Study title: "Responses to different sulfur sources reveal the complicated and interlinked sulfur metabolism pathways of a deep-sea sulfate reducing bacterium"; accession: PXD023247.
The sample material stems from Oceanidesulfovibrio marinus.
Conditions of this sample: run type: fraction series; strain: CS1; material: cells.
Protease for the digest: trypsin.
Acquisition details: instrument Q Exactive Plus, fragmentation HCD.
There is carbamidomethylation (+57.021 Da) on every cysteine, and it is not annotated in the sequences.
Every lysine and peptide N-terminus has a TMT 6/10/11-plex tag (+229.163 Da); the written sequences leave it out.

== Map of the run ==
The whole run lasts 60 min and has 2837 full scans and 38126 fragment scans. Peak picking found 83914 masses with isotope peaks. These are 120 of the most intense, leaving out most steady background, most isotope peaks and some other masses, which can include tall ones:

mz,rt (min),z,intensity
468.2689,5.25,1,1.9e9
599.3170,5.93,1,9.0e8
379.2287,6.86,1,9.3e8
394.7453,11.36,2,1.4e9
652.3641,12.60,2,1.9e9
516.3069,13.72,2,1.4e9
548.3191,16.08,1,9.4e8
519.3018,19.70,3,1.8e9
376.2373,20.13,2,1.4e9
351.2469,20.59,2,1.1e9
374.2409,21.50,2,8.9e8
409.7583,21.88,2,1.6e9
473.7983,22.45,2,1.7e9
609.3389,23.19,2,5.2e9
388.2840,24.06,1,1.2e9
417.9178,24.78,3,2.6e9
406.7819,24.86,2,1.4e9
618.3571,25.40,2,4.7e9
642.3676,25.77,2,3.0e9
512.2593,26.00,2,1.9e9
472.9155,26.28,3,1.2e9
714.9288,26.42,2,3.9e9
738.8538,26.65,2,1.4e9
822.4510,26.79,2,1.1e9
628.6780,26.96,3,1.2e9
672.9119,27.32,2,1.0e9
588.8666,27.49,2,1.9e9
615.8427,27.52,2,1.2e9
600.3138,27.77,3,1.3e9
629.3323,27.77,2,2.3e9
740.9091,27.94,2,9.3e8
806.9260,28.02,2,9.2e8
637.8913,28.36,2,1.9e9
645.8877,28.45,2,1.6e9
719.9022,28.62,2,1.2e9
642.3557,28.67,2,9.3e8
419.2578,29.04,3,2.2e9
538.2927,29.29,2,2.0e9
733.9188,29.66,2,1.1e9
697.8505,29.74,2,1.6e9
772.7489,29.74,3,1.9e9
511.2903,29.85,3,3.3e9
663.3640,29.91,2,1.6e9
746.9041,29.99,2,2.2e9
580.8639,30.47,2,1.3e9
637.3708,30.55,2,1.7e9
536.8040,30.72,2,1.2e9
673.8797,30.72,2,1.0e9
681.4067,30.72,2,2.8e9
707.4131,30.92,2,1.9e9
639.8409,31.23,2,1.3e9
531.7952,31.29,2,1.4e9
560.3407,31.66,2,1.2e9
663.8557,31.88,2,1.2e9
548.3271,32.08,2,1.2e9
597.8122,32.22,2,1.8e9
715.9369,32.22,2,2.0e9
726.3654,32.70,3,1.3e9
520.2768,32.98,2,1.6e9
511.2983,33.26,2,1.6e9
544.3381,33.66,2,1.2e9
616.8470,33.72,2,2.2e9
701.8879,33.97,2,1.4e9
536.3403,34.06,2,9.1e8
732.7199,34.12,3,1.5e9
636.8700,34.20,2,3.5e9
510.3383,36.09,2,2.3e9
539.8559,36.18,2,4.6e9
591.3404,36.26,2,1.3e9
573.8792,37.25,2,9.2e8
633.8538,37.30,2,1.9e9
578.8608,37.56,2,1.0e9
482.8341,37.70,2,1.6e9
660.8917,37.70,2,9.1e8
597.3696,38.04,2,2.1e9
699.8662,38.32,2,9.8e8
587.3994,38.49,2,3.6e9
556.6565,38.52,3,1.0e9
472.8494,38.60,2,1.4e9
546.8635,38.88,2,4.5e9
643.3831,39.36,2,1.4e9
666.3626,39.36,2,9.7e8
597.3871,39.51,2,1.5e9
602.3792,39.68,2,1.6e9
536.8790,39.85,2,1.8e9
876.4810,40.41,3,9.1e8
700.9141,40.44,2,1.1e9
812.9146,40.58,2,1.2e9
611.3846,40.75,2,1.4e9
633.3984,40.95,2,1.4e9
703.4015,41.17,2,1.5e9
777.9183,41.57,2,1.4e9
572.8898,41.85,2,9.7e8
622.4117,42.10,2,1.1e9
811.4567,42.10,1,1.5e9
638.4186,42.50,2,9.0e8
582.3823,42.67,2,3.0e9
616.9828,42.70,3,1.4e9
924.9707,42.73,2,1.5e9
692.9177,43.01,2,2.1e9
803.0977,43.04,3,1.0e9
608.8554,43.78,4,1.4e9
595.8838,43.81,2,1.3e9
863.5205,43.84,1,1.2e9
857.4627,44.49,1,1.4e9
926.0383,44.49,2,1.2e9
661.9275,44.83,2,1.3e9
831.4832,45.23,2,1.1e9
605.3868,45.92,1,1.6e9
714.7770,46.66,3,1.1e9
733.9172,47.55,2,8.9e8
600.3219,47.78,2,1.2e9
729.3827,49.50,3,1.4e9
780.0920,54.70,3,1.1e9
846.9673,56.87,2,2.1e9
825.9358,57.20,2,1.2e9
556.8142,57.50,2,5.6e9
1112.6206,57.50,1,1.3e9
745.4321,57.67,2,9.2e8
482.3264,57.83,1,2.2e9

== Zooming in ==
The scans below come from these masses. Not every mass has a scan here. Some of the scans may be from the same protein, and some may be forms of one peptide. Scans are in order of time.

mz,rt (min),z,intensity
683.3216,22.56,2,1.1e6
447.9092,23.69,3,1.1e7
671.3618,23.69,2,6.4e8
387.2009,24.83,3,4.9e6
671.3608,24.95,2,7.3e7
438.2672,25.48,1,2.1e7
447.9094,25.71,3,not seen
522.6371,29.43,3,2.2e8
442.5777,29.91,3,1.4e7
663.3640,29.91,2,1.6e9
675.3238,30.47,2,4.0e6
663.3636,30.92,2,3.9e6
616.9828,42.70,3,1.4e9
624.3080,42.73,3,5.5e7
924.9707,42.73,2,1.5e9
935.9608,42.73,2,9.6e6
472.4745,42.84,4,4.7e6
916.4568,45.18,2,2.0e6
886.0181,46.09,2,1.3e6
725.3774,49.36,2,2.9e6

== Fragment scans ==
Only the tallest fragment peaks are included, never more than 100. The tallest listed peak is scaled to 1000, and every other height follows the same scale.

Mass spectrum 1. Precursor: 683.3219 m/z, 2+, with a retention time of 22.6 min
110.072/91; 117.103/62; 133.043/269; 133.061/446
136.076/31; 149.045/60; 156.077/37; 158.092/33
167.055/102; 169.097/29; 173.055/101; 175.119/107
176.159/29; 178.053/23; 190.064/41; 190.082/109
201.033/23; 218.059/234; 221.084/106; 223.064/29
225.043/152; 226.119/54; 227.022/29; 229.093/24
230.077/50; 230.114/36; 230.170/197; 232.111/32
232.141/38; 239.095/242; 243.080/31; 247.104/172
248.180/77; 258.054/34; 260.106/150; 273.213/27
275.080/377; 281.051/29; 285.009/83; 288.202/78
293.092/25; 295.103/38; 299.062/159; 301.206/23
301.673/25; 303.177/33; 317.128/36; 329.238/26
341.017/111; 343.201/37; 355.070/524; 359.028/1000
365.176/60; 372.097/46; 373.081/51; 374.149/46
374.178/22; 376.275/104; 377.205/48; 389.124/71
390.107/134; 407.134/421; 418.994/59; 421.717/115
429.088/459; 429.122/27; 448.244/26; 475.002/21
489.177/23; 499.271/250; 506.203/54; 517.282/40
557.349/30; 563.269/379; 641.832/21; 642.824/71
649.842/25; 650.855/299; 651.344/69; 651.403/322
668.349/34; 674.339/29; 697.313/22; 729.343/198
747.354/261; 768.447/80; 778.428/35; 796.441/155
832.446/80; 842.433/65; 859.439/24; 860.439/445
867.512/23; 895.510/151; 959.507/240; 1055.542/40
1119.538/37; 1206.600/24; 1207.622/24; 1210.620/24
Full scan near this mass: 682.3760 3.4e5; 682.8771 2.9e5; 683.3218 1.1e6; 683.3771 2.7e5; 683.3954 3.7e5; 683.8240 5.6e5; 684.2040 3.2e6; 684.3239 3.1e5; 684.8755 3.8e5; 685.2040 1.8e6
Top hit: M(ox)ADPSIVCGGN (99%)
Source protein: Pyruvate:ferredoxin oxidoreductase (nifJ, A0ABX6NC80)
Fragment assignments:
133.043 imm. C(cam)
133.061 y_1
173.055 y_2-NH3
190.082 y_2
229.093 y_3-H2O
230.077 y_3-NH3
230.170 intact tag
247.104 y_3
275.080 int CGG
317.128 int VCG
374.149 int VCGG
377.205 b_1
389.124 y_4-H2O
390.107 y_4-NH3
407.134 y_4
448.244 b_2
489.177 y_5-NH3
499.271 b_3-CH4SO
506.203 y_5
563.269 b_3
729.343 b_5-H2O
747.354 b_5
796.441 b_6-CH4SO
832.446 a_6
842.433 b_6-H2O
860.439 b_6
895.510 b_7-CH4SO
959.507 b_7
1055.542 b_8-CH4SO
1119.538 b_8

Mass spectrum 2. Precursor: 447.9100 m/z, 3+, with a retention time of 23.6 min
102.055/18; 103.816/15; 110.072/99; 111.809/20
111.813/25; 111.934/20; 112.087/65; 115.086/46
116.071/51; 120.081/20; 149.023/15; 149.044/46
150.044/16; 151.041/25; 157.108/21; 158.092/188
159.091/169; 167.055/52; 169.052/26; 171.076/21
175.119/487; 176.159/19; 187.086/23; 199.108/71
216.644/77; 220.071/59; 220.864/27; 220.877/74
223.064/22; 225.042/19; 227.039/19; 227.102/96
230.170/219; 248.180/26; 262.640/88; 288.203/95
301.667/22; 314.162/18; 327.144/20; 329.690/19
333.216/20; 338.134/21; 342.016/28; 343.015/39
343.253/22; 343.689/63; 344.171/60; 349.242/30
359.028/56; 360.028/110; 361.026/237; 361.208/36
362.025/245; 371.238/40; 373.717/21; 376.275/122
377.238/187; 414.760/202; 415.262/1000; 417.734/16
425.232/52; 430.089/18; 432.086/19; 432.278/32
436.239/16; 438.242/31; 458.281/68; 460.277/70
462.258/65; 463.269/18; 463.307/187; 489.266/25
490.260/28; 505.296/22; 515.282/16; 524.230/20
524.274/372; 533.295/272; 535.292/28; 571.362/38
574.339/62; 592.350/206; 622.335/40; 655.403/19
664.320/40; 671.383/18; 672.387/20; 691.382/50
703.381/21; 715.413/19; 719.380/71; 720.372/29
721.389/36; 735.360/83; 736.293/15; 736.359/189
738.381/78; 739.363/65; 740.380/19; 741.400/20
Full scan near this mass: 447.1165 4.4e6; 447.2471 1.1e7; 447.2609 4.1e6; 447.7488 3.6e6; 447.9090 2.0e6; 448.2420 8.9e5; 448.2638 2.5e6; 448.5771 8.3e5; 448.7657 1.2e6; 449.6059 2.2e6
Top hit: FM(ox)PEESK (99%)
Source protein: Pyruvate:ferredoxin oxidoreductase (nifJ, A0ABX6NC80)
Fragment assignments:
102.055 imm. E
120.081 imm. F
230.170 intact tag
349.242 a_1
376.275 y_1
377.238 b_1
460.277 b_2-CH4SO
463.307 y_2
524.274 b_2
574.339 y_3-H2O
592.350 y_3
703.381 y_4-H2O
721.389 y_4

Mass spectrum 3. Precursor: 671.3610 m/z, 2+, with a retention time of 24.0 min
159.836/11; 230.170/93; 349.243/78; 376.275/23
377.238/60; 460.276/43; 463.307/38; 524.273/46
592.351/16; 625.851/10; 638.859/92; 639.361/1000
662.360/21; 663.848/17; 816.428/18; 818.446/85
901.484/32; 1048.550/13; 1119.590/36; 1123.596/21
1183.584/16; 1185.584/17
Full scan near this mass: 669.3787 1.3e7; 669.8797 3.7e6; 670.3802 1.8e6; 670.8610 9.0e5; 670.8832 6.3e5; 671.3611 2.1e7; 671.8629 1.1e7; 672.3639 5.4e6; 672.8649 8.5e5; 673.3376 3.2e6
The same neutral mass as scan 2, at another charge and at about the same time. Shared peaks include scan 2's b_1, b_2, y_1, y_2 and y_3.
Top hit: FM(ox)PEESK (99%)
Source protein: Pyruvate:ferredoxin oxidoreductase (nifJ, A0ABX6NC80)
Fragment assignments:
230.170 intact tag
349.243 a_1
376.275 y_1
377.238 b_1
460.276 b_2-CH4SO
463.307 y_2
524.273 b_2
592.351 y_3
639.361 parent-CH4SO(2+)
662.360 parent-H2O(2+)
818.446 y_5
901.484 y_6-CH4SO

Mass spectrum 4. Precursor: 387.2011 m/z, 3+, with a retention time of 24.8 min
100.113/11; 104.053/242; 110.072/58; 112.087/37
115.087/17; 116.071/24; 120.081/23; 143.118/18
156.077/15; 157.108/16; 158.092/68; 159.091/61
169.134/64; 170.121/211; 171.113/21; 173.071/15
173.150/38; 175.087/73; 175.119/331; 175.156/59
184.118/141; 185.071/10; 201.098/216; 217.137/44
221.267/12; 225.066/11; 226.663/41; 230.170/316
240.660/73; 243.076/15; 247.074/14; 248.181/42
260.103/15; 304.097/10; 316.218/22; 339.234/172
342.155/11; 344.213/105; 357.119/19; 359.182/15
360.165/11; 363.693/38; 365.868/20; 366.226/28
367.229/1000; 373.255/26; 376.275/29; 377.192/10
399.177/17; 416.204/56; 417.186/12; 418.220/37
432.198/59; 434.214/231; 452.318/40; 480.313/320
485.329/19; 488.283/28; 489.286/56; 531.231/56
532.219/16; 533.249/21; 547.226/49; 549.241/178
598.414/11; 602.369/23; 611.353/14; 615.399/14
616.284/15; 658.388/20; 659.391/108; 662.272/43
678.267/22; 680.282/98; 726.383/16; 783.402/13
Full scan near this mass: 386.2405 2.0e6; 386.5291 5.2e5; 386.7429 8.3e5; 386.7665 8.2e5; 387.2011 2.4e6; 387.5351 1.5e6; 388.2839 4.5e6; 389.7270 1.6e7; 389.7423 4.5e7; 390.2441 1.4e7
Top hit: HLM(ox)DGWR (20%); M(ox)GTMRYR (5%); another sequence or form (75%)
Fragment assignments under the best match:
104.053 imm. M
110.072 imm. H
112.087 imm. R-NH3
157.108 y_1-H2O
158.092 y_1-NH3
159.091 imm. W
175.119 y_1
184.118 b_1(2+)
201.098 y_3-NH3(2+)
230.170 intact tag
240.660 b_2(2+)
339.234 a_1
365.868 parent-CH4SO(3+)
367.229 b_1
418.220 y_3
452.318 a_2
480.313 b_2
533.249 y_4
616.284 y_5-CH4SO
662.272 y_5-H2O
680.282 y_5

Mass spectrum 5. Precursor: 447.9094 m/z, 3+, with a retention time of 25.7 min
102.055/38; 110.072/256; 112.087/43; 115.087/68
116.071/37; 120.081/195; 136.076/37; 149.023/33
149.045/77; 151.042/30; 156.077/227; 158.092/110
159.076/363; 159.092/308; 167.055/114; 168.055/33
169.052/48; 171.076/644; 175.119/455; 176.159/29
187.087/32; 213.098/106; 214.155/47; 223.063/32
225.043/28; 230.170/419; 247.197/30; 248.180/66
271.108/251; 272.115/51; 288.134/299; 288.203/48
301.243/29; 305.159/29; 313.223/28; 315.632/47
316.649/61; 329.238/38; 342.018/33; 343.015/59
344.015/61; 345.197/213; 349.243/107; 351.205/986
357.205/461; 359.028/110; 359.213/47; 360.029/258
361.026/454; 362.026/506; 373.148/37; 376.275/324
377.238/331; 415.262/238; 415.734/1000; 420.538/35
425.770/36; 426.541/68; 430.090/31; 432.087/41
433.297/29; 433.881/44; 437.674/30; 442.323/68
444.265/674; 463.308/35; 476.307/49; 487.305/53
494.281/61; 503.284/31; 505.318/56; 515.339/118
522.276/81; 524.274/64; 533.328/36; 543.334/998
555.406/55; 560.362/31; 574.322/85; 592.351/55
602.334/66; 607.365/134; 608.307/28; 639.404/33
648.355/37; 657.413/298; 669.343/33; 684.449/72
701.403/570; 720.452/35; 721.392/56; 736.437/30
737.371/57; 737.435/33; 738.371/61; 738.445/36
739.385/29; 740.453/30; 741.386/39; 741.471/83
Same neutral mass as scan 3, in a different charge state, but 2 min later. Shared peaks include scan 3's b_1, b_2, y_1, y_2 and y_3.
Top hit: FM(ox)PEESK (90%)
Source protein: Pyruvate:ferredoxin oxidoreductase (nifJ, A0ABX6NC80)
Fragment assignments:
102.055 imm. E
120.081 imm. F
230.170 intact tag
349.243 a_1
376.275 y_1
377.238 b_1
463.308 y_2
524.274 b_2
592.351 y_3
721.392 y_4

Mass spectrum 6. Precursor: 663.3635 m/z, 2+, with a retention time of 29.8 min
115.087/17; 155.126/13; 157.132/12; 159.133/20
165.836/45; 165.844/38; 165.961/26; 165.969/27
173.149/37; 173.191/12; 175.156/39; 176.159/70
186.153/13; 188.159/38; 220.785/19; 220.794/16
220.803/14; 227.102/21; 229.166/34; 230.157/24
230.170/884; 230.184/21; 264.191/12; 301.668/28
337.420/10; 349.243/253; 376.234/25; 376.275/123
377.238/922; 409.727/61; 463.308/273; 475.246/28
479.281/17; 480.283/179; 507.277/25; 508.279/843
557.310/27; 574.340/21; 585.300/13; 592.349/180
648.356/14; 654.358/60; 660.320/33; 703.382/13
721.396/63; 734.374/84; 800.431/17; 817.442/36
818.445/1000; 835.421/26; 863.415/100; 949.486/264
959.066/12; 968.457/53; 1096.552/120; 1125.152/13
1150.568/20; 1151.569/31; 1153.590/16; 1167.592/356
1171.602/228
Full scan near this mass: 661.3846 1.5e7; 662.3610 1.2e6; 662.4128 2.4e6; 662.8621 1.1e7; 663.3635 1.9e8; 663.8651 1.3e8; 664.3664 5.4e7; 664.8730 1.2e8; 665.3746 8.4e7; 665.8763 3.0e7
Against scan 5, this peptide measures about 15.99 Da lighter. Shared peaks include scan 5's b_1, y_1, y_2, y_3 and y_4. Moved by the same mass: that scan's b_2 to 508.279.
Top hit: FMPEESK (99%)
Source protein: Pyruvate:ferredoxin oxidoreductase (nifJ, A0ABX6NC80)
Fragment assignments:
227.102 int PE
230.170 intact tag
349.243 a_1
376.275 y_1
377.238 b_1
409.727 y_5(2+)
463.308 y_2
475.246 y_6(2+)
480.283 a_2
508.279 b_2
574.340 y_3-H2O
592.349 y_3
654.358 parent-H2O(2+)
703.382 y_4-H2O
721.396 y_4
734.374 b_4
800.431 y_5-H2O
818.445 y_5
835.421 a_5
863.415 b_5
949.486 y_6

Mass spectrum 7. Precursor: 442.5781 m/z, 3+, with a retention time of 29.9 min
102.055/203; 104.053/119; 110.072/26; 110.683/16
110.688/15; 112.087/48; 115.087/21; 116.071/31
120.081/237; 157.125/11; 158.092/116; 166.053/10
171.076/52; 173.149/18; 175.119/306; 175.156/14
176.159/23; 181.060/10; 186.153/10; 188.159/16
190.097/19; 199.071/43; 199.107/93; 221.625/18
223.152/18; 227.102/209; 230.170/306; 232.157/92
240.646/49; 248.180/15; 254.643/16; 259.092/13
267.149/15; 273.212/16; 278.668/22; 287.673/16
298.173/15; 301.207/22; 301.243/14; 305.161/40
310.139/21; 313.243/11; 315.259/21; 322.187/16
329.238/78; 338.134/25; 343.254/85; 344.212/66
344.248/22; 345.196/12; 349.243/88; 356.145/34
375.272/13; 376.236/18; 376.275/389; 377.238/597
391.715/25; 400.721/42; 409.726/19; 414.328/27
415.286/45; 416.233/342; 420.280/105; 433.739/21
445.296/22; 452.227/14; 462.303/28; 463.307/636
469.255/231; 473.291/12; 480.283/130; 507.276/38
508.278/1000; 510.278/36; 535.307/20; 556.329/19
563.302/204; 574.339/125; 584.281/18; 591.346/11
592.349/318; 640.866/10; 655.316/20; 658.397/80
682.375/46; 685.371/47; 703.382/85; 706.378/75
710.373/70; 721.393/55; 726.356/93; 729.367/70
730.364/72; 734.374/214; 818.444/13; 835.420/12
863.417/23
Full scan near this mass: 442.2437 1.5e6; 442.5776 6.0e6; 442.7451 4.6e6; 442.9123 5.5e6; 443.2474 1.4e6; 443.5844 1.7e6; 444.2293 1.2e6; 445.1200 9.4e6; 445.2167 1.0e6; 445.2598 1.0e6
Same neutral mass as scan 6, at another charge and at about the same time. Recurring here: that scan's b_4, b_5, y_1, y_2, y_3, y_4, y_5 and y_5(2+).
Top hit: FMPEESK (99%)
Source protein: Pyruvate:ferredoxin oxidoreductase (nifJ, A0ABX6NC80)
Fragment assignments:
102.055 imm. E
104.053 imm. M
120.081 imm. F
199.107 int PE-CO
223.152 y_2-H2O(2+)
227.102 int PE
230.170 intact tag
232.157 y_2(2+)
259.092 int EE
287.673 y_3-H2O(2+)
338.134 int PEE-H2O
349.243 a_1
356.145 int PEE
376.275 y_1
377.238 b_1
400.721 y_5-H2O(2+)
409.726 y_5(2+)
445.296 y_2-H2O
463.307 y_2
480.283 a_2
508.278 b_2
574.339 y_3-H2O
592.349 y_3
703.382 y_4-H2O
706.378 a_4
721.393 y_4
734.374 b_4
818.444 y_5
835.420 a_5
863.417 b_5

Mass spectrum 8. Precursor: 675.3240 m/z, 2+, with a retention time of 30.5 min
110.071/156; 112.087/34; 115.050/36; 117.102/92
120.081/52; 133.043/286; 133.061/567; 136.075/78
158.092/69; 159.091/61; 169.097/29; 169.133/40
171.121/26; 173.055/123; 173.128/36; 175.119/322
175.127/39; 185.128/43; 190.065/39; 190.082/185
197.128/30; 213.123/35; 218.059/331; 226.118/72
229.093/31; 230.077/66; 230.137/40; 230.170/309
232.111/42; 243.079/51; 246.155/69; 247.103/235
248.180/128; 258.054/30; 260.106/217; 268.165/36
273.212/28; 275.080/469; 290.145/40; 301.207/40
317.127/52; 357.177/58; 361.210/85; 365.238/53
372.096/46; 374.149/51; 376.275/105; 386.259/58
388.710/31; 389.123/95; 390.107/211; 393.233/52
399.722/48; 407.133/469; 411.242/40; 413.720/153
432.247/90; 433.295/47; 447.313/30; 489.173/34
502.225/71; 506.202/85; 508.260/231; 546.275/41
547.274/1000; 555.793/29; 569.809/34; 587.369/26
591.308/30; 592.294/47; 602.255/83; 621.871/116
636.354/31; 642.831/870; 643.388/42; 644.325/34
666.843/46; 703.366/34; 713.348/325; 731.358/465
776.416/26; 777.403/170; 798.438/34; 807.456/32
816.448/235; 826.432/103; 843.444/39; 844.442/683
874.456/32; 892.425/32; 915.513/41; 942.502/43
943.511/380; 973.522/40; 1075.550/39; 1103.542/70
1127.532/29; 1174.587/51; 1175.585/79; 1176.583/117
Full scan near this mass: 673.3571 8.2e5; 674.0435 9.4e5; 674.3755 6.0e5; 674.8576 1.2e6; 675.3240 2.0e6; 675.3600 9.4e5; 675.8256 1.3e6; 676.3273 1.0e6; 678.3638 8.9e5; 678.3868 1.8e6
Against scan 1, the neutral mass is about 16.00 Da lighter. Recurring here: scan 1's y_1, y_2, y_3, y_4 and y_5. Moved by the same mass: that scan's b_1 to 361.210, b_2 to 432.247, b_3 to 547.274, b_5 to 731.358, b_6 to 844.442.
Top hit: MADPSIVCGGN (99%)
Source protein: Pyruvate:ferredoxin oxidoreductase (nifJ, A0ABX6NC80)
Fragment assignments:
115.050 y_1-H2O
133.043 imm. C(cam)
133.061 y_1
173.055 y_2-NH3
190.065 int CG-CO
190.082 y_2
218.059 int CG
229.093 y_3-H2O
230.077 y_3-NH3
230.170 intact tag
232.111 int VC-CO
247.103 y_3
260.106 int VC
275.080 int CGG
317.127 int VCG
361.210 b_1
374.149 int VCGG
389.123 y_4-H2O
390.107 y_4-NH3
407.133 y_4
432.247 b_2
489.173 y_5-NH3
506.202 y_5
547.274 b_3
602.255 y_6-NH3
644.325 b_4
703.366 a_5
713.348 b_5-H2O
731.358 b_5
816.448 a_6
826.432 b_6-H2O
844.442 b_6
915.513 a_7
943.511 b_7
1075.550 a_8
1103.542 b_8

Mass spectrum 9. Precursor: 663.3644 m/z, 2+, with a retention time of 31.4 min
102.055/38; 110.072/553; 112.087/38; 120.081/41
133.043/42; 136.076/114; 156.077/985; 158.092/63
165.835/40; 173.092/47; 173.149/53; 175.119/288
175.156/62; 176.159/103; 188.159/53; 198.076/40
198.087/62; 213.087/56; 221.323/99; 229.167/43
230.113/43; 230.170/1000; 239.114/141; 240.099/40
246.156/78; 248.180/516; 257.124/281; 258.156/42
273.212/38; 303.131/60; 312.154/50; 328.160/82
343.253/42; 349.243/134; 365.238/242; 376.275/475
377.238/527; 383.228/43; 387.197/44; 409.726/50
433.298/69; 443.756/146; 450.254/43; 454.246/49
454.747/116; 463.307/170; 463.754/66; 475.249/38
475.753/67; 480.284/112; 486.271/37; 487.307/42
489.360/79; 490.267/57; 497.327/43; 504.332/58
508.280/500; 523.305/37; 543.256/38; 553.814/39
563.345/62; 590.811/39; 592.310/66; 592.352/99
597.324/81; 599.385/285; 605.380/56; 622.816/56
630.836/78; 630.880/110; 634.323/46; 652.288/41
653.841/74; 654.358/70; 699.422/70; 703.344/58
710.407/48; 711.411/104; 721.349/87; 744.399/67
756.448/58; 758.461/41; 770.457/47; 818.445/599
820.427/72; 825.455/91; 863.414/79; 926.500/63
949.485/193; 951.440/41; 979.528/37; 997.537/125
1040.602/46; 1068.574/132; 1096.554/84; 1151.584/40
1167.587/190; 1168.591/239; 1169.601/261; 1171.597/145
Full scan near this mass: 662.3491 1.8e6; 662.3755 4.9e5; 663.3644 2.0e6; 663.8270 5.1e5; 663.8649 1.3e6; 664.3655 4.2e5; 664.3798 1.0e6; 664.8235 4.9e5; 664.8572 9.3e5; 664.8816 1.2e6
Same neutral mass as scan 7, in a different charge state, but 2 min later. Recurring here: that scan's b_1, b_2, b_5, y_1, y_2, y_3, y_5 and y_5(2+).
Top hit: FMPEESK (95%)
Source protein: Pyruvate:ferredoxin oxidoreductase (nifJ, A0ABX6NC80)
Fragment assignments:
102.055 imm. E
120.081 imm. F
230.170 intact tag
349.243 a_1
376.275 y_1
377.238 b_1
409.726 y_5(2+)
463.307 y_2
475.249 y_6(2+)
480.284 a_2
490.267 b_2-H2O
508.280 b_2
592.352 y_3
654.358 parent-H2O(2+)
818.445 y_5
863.414 b_5
949.485 y_6

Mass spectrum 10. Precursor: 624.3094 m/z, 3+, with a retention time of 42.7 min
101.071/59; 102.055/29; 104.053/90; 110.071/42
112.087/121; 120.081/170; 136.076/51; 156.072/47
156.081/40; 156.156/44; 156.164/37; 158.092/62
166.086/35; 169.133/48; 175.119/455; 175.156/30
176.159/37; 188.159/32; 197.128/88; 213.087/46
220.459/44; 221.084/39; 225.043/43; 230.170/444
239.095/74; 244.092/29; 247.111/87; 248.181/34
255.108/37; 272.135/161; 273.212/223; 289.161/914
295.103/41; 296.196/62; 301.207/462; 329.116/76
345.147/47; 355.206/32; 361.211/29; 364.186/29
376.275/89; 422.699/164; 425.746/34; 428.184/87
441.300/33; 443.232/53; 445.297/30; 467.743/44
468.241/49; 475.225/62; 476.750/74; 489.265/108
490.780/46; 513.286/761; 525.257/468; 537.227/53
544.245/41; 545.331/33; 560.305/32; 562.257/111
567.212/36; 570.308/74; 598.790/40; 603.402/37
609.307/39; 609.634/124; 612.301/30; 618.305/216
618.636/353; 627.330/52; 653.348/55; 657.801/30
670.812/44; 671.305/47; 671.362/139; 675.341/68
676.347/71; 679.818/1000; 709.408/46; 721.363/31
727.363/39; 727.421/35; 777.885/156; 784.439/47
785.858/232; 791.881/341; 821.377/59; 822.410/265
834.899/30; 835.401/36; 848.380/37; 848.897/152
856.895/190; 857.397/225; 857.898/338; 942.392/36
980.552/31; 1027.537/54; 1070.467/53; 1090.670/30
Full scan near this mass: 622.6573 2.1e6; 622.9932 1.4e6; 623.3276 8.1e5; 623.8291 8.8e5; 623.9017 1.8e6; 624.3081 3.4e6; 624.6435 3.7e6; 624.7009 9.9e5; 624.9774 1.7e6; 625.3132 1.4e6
Top hit: APDGTLQDFLSGENR and a sodium ion in place of a proton (+21.982 Da), position not fixed by the fragments (90%)
Source protein: Pyruvate:ferredoxin oxidoreductase (nifJ, A0ABX6NC80)
Fragment assignments:
101.071 imm. Q
102.055 imm. E
112.087 imm. R-NH3
120.081 imm. F
158.092 y_1-NH3
175.119 y_1
213.087 int PD
230.170 intact tag
244.092 int EN
272.135 y_2-NH3
273.212 a_1
289.161 y_2
301.207 b_1
475.225 y_4
513.286 b_3
544.245 y_9(2+)
562.257 y_5
570.308 b_4
612.301 int PDGTLQ
618.305 parent-H2O(3+)
618.636 parent-NH3(3+)
653.348 b_5-H2O
670.812 y_12-H2O(2+)
671.305 y_12-NH3(2+)
671.362 b_5
675.341 y_6
679.818 y_12(2+)
784.439 b_6
785.858 y_14(2+)
822.410 y_7
942.392 y_8-NH3

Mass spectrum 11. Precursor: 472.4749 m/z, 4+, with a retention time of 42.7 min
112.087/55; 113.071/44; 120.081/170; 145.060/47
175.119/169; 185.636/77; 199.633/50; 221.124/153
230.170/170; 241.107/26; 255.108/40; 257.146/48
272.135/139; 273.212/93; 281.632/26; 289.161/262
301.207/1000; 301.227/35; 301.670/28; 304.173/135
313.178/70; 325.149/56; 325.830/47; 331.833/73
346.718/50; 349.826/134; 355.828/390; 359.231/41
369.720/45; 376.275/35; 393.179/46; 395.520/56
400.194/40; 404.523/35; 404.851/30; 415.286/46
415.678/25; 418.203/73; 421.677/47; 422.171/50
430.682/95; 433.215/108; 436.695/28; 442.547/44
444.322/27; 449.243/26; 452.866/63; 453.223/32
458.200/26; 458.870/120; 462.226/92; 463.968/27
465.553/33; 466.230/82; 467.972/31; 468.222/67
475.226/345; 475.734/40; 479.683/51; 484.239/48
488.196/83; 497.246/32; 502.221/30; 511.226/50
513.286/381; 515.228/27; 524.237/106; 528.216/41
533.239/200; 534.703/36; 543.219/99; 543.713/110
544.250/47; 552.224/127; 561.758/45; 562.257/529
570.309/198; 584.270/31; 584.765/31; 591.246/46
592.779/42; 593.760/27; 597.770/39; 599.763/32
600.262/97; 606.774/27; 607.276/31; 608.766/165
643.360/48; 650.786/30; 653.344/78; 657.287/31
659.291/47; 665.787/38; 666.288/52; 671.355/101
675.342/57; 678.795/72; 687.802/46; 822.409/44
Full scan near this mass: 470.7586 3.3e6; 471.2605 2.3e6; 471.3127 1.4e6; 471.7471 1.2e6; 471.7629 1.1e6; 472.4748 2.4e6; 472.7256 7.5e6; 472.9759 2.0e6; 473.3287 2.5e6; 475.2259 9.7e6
Relative to scan 10, this peptide measures about 15.96 Da heavier. Shared peaks include scan 10's b_4, b_5, y_1, y_2, y_4, y_5, y_6 and y_7. Shifted by that mass, divided by the ion's charge: that scan's y_9(2+) to 552.224, y_12(2+) to 687.802.
Top hit: APDGTLQDFLSGENR and a calcium ion in place of two protons (+37.947 Da), position not fixed by the fragments (90%)
Source protein: Pyruvate:ferredoxin oxidoreductase (nifJ, A0ABX6NC80)
Fragment assignments:
112.087 imm. R-NH3
120.081 imm. F
145.060 int SG
175.119 y_1
230.170 intact tag
272.135 y_2-NH3
273.212 a_1
281.632 y_5(2+)
289.161 y_2
301.207 b_1
400.194 y_3-H2O
418.203 y_3
458.200 y_4-NH3
467.972 parent-H2O(4+)
468.222 parent-NH3(4+)
475.226 y_4
479.683 y_8-NH3(2+)
484.239 int PDGTL
488.196 y_8(2+)
513.286 b_3
543.219 y_9-H2O(2+)
543.713 y_9-NH3(2+)
544.250 y_5-H2O
552.224 y_9(2+)
562.257 y_5
570.309 b_4
599.763 y_10-H2O(2+)
608.766 y_10(2+)
643.360 a_5
653.344 b_5-H2O
659.291 y_11(2+)
671.355 b_5
675.342 y_6
678.795 y_12-H2O(2+)
687.802 y_12(2+)
822.409 y_7

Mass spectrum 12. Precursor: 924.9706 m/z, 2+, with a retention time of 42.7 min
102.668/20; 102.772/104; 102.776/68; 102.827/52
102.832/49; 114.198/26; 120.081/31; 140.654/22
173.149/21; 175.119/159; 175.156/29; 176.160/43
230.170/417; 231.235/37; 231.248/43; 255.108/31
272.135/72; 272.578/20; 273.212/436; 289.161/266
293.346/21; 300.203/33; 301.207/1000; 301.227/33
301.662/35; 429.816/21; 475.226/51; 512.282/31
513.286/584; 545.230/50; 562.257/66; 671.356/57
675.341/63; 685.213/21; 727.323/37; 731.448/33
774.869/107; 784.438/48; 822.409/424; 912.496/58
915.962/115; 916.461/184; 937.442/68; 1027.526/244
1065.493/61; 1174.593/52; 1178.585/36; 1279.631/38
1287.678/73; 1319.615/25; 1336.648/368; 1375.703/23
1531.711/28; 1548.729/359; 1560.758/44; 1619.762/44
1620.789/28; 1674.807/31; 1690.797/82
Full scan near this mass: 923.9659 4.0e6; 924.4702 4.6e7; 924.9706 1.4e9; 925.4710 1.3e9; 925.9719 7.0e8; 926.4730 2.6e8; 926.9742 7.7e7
Relative to scan 10, the neutral mass is about 21.98 Da lighter. Shared peaks include scan 10's b_5, b_6, y_1, y_2, y_4, y_5, y_6 and y_7. Shifted by that mass, divided by the ion's charge: scan 10's y_14(2+) to 774.869.
Top hit: APDGTLQDFLSGENR (99%)
Source protein: Pyruvate:ferredoxin oxidoreductase (nifJ, A0ABX6NC80)
Fragment assignments:
120.081 imm. F
175.119 y_1
230.170 intact tag
272.135 y_2-NH3
273.212 a_1
289.161 y_2
301.207 b_1
475.226 y_4
513.286 b_3
545.230 y_5-NH3
562.257 y_5
671.356 b_5
675.341 y_6
774.869 y_14(2+)
784.438 b_6
822.409 y_7
912.496 b_7
915.962 parent-H2O(2+)
916.461 parent-NH3(2+)
937.442 y_8
1027.526 b_8
1065.493 y_9
1174.593 b_9
1178.585 y_10
1279.631 y_11
1287.678 b_10
1319.615 y_12-NH3
1336.648 y_12
1531.711 y_14-NH3
1548.729 y_14
1560.758 b_13
1674.807 b_14

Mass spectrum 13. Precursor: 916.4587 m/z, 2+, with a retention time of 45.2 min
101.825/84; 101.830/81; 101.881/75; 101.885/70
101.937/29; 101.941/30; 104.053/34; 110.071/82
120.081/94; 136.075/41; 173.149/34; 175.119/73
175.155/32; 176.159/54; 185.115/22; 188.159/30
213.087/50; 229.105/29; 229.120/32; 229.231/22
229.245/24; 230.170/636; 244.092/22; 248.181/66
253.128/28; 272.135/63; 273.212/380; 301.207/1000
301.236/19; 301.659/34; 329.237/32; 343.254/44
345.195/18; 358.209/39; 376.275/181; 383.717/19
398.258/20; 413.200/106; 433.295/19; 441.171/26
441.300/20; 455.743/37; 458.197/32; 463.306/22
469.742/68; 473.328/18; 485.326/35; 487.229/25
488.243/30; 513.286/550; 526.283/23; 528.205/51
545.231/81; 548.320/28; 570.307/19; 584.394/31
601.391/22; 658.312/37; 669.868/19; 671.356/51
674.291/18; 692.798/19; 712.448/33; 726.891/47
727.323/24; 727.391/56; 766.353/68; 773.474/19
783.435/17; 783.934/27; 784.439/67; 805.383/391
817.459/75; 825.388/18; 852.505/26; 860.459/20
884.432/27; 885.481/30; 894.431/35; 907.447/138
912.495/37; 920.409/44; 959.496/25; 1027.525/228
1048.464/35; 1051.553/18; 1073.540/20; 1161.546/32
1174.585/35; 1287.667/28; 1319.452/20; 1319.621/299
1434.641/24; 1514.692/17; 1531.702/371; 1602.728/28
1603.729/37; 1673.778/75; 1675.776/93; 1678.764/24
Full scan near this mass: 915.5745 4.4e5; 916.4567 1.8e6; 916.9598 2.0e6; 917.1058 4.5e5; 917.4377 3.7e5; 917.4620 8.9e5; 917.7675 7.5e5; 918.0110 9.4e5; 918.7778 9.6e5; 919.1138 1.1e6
Compared with scan 12, the neutral mass is about 17.02 Da lighter. The peaks in common include scan 12's b_3, b_5, b_6, b_7, b_8, b_9, b_10 and y_1. Shifted by that mass: that scan's y_2 to 272.135, y_4 to 458.197, y_5 to 545.231, y_6 to 658.312, y_7 to 805.383.
Top hit: APDGTLQDFLSGEN(-nh3)R (75%); another sequence or form (25%)
Source protein: Pyruvate:ferredoxin oxidoreductase (nifJ, A0ABX6NC80), if the peptide is right
Fragment assignments:
120.081 imm. F
175.119 y_1
213.087 int PD
230.170 intact tag
244.092 int QD
272.135 y_2
273.212 a_1
301.207 b_1
398.258 b_2
441.171 y_4-NH3
458.197 y_4
513.286 b_3
528.205 y_5-NH3
545.231 y_5
570.307 b_4
658.312 y_6
671.356 b_5
766.353 y_14(2+)
784.439 b_6
805.383 y_7
907.447 parent-H2O(2+)
912.495 b_7
920.409 y_8
1027.525 b_8
1048.464 y_9
1161.546 y_10
1174.585 b_9
1287.667 b_10
1319.621 y_12
1434.641 y_13
1531.702 y_14

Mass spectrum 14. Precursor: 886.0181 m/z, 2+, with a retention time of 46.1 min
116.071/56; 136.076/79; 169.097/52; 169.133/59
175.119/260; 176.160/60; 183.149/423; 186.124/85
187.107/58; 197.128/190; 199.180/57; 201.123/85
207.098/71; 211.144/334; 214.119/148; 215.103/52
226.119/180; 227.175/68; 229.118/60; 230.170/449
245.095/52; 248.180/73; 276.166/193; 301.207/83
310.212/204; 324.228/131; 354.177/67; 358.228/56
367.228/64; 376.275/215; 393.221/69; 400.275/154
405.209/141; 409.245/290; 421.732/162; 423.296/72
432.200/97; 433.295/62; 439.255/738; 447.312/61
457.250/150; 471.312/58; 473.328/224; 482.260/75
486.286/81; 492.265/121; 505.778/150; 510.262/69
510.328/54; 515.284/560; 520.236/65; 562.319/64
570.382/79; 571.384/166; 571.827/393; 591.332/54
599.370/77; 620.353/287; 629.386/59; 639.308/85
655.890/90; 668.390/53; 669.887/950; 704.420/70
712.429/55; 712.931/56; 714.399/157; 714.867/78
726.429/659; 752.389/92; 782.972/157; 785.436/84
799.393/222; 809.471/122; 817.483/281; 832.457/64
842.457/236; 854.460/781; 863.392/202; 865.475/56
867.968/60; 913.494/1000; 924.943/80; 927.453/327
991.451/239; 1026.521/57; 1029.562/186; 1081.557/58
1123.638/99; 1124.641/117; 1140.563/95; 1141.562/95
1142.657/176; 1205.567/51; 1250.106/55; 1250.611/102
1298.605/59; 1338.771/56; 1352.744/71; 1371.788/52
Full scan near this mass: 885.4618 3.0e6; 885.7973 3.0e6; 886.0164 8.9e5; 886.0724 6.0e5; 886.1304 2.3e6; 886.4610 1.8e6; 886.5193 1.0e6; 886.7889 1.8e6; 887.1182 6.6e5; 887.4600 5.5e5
Top hit: unknown

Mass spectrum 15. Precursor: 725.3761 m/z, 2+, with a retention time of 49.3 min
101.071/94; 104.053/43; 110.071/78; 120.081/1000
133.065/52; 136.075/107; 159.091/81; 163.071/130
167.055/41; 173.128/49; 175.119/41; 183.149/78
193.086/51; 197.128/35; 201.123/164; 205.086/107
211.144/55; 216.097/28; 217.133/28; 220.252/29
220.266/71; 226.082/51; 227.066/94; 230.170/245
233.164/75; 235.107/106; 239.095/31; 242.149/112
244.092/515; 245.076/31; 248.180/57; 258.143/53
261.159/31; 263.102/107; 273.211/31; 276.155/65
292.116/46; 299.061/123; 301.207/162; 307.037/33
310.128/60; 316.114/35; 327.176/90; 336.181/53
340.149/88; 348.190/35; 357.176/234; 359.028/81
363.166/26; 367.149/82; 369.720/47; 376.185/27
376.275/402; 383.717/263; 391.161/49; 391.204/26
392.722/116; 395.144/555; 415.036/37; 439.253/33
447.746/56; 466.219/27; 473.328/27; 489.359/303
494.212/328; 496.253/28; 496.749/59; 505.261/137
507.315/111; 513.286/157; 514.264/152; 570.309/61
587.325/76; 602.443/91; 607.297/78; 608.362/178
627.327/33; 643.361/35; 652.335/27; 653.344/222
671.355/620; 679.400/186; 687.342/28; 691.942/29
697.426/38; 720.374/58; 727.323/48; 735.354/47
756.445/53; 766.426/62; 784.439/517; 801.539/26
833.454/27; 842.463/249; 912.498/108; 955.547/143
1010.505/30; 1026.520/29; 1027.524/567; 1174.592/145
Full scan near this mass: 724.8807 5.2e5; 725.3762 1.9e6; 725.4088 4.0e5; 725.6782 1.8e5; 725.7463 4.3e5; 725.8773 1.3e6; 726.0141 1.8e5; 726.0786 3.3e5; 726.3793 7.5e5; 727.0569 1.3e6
Compared with scan 12, the neutral mass is about 399.19 Da lighter. Shared peaks include scan 12's b_1, b_3, b_5, b_6, b_7, b_8 and b_9. Shifted by that mass: scan 12's y_5 to 163.071 (y_2 here), y_6 to 276.155 (y_3 here).
Top hit: APDGTLQDFLSG (99%)
Source protein: Pyruvate:ferredoxin oxidoreductase (nifJ, A0ABX6NC80)
Fragment assignments:
101.071 imm. Q
120.081 imm. F
163.071 y_2
230.170 intact tag
258.143 y_3-H2O
273.211 a_1
276.155 y_3
301.207 b_1
348.190 int FLS
357.176 int LQD
376.185 int DFL
391.161 int QDF
513.286 b_3
570.309 b_4
643.361 a_5
653.344 b_5-H2O
671.355 b_5
756.445 a_6
766.426 b_6-H2O
784.439 b_6
912.498 b_7
1010.505 b_8-NH3
1027.524 b_8
1174.592 b_9

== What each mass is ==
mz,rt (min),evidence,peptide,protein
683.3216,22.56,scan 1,M(ox)ADPSIVCGGN,nifJ
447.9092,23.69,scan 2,FM(ox)PEESK,nifJ
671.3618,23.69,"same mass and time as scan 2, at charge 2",FM(ox)PEESK,nifJ
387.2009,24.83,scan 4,HLM(ox)DGWR (only a guess),-
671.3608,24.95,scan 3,FM(ox)PEESK,nifJ
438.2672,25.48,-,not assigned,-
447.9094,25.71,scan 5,FM(ox)PEESK,nifJ
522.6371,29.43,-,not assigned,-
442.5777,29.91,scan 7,FMPEESK,nifJ
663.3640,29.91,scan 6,FMPEESK,nifJ
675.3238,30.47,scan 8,MADPSIVCGGN,nifJ
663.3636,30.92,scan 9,FMPEESK,nifJ
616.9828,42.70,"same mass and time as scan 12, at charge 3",APDGTLQDFLSGENR,nifJ
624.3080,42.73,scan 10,"APDGTLQDFLSGENR and a sodium ion in place of a proton (+21.982 Da), position not fixed by the fragments",nifJ
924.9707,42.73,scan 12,APDGTLQDFLSGENR,nifJ
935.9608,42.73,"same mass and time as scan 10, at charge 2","APDGTLQDFLSGENR and a sodium ion in place of a proton (+21.982 Da), position not fixed by the fragments",nifJ
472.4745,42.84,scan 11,APDGTLQDFLSGENR with a calcium ion in place of two protons (+37.947 Da) (unlocalised),nifJ
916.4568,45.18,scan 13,APDGTLQDFLSGEN(-nh3)R (uncertain),"nifJ, if the peptide is right"
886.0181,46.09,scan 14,not assigned,-
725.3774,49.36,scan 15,APDGTLQDFLSG,nifJ

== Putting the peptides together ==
- Scans 1, 2, 3, 5, 6, 7, 8, 9, 10, 11, 12 and 15: 4 peptides of Pyruvate:ferredoxin oxidoreductase (nifJ, A0ABX6NC80). These scans cover residues 1123-1137, 1144-1150 and 1170-1180 of its 1219 residues. Scan 13 may belong here too.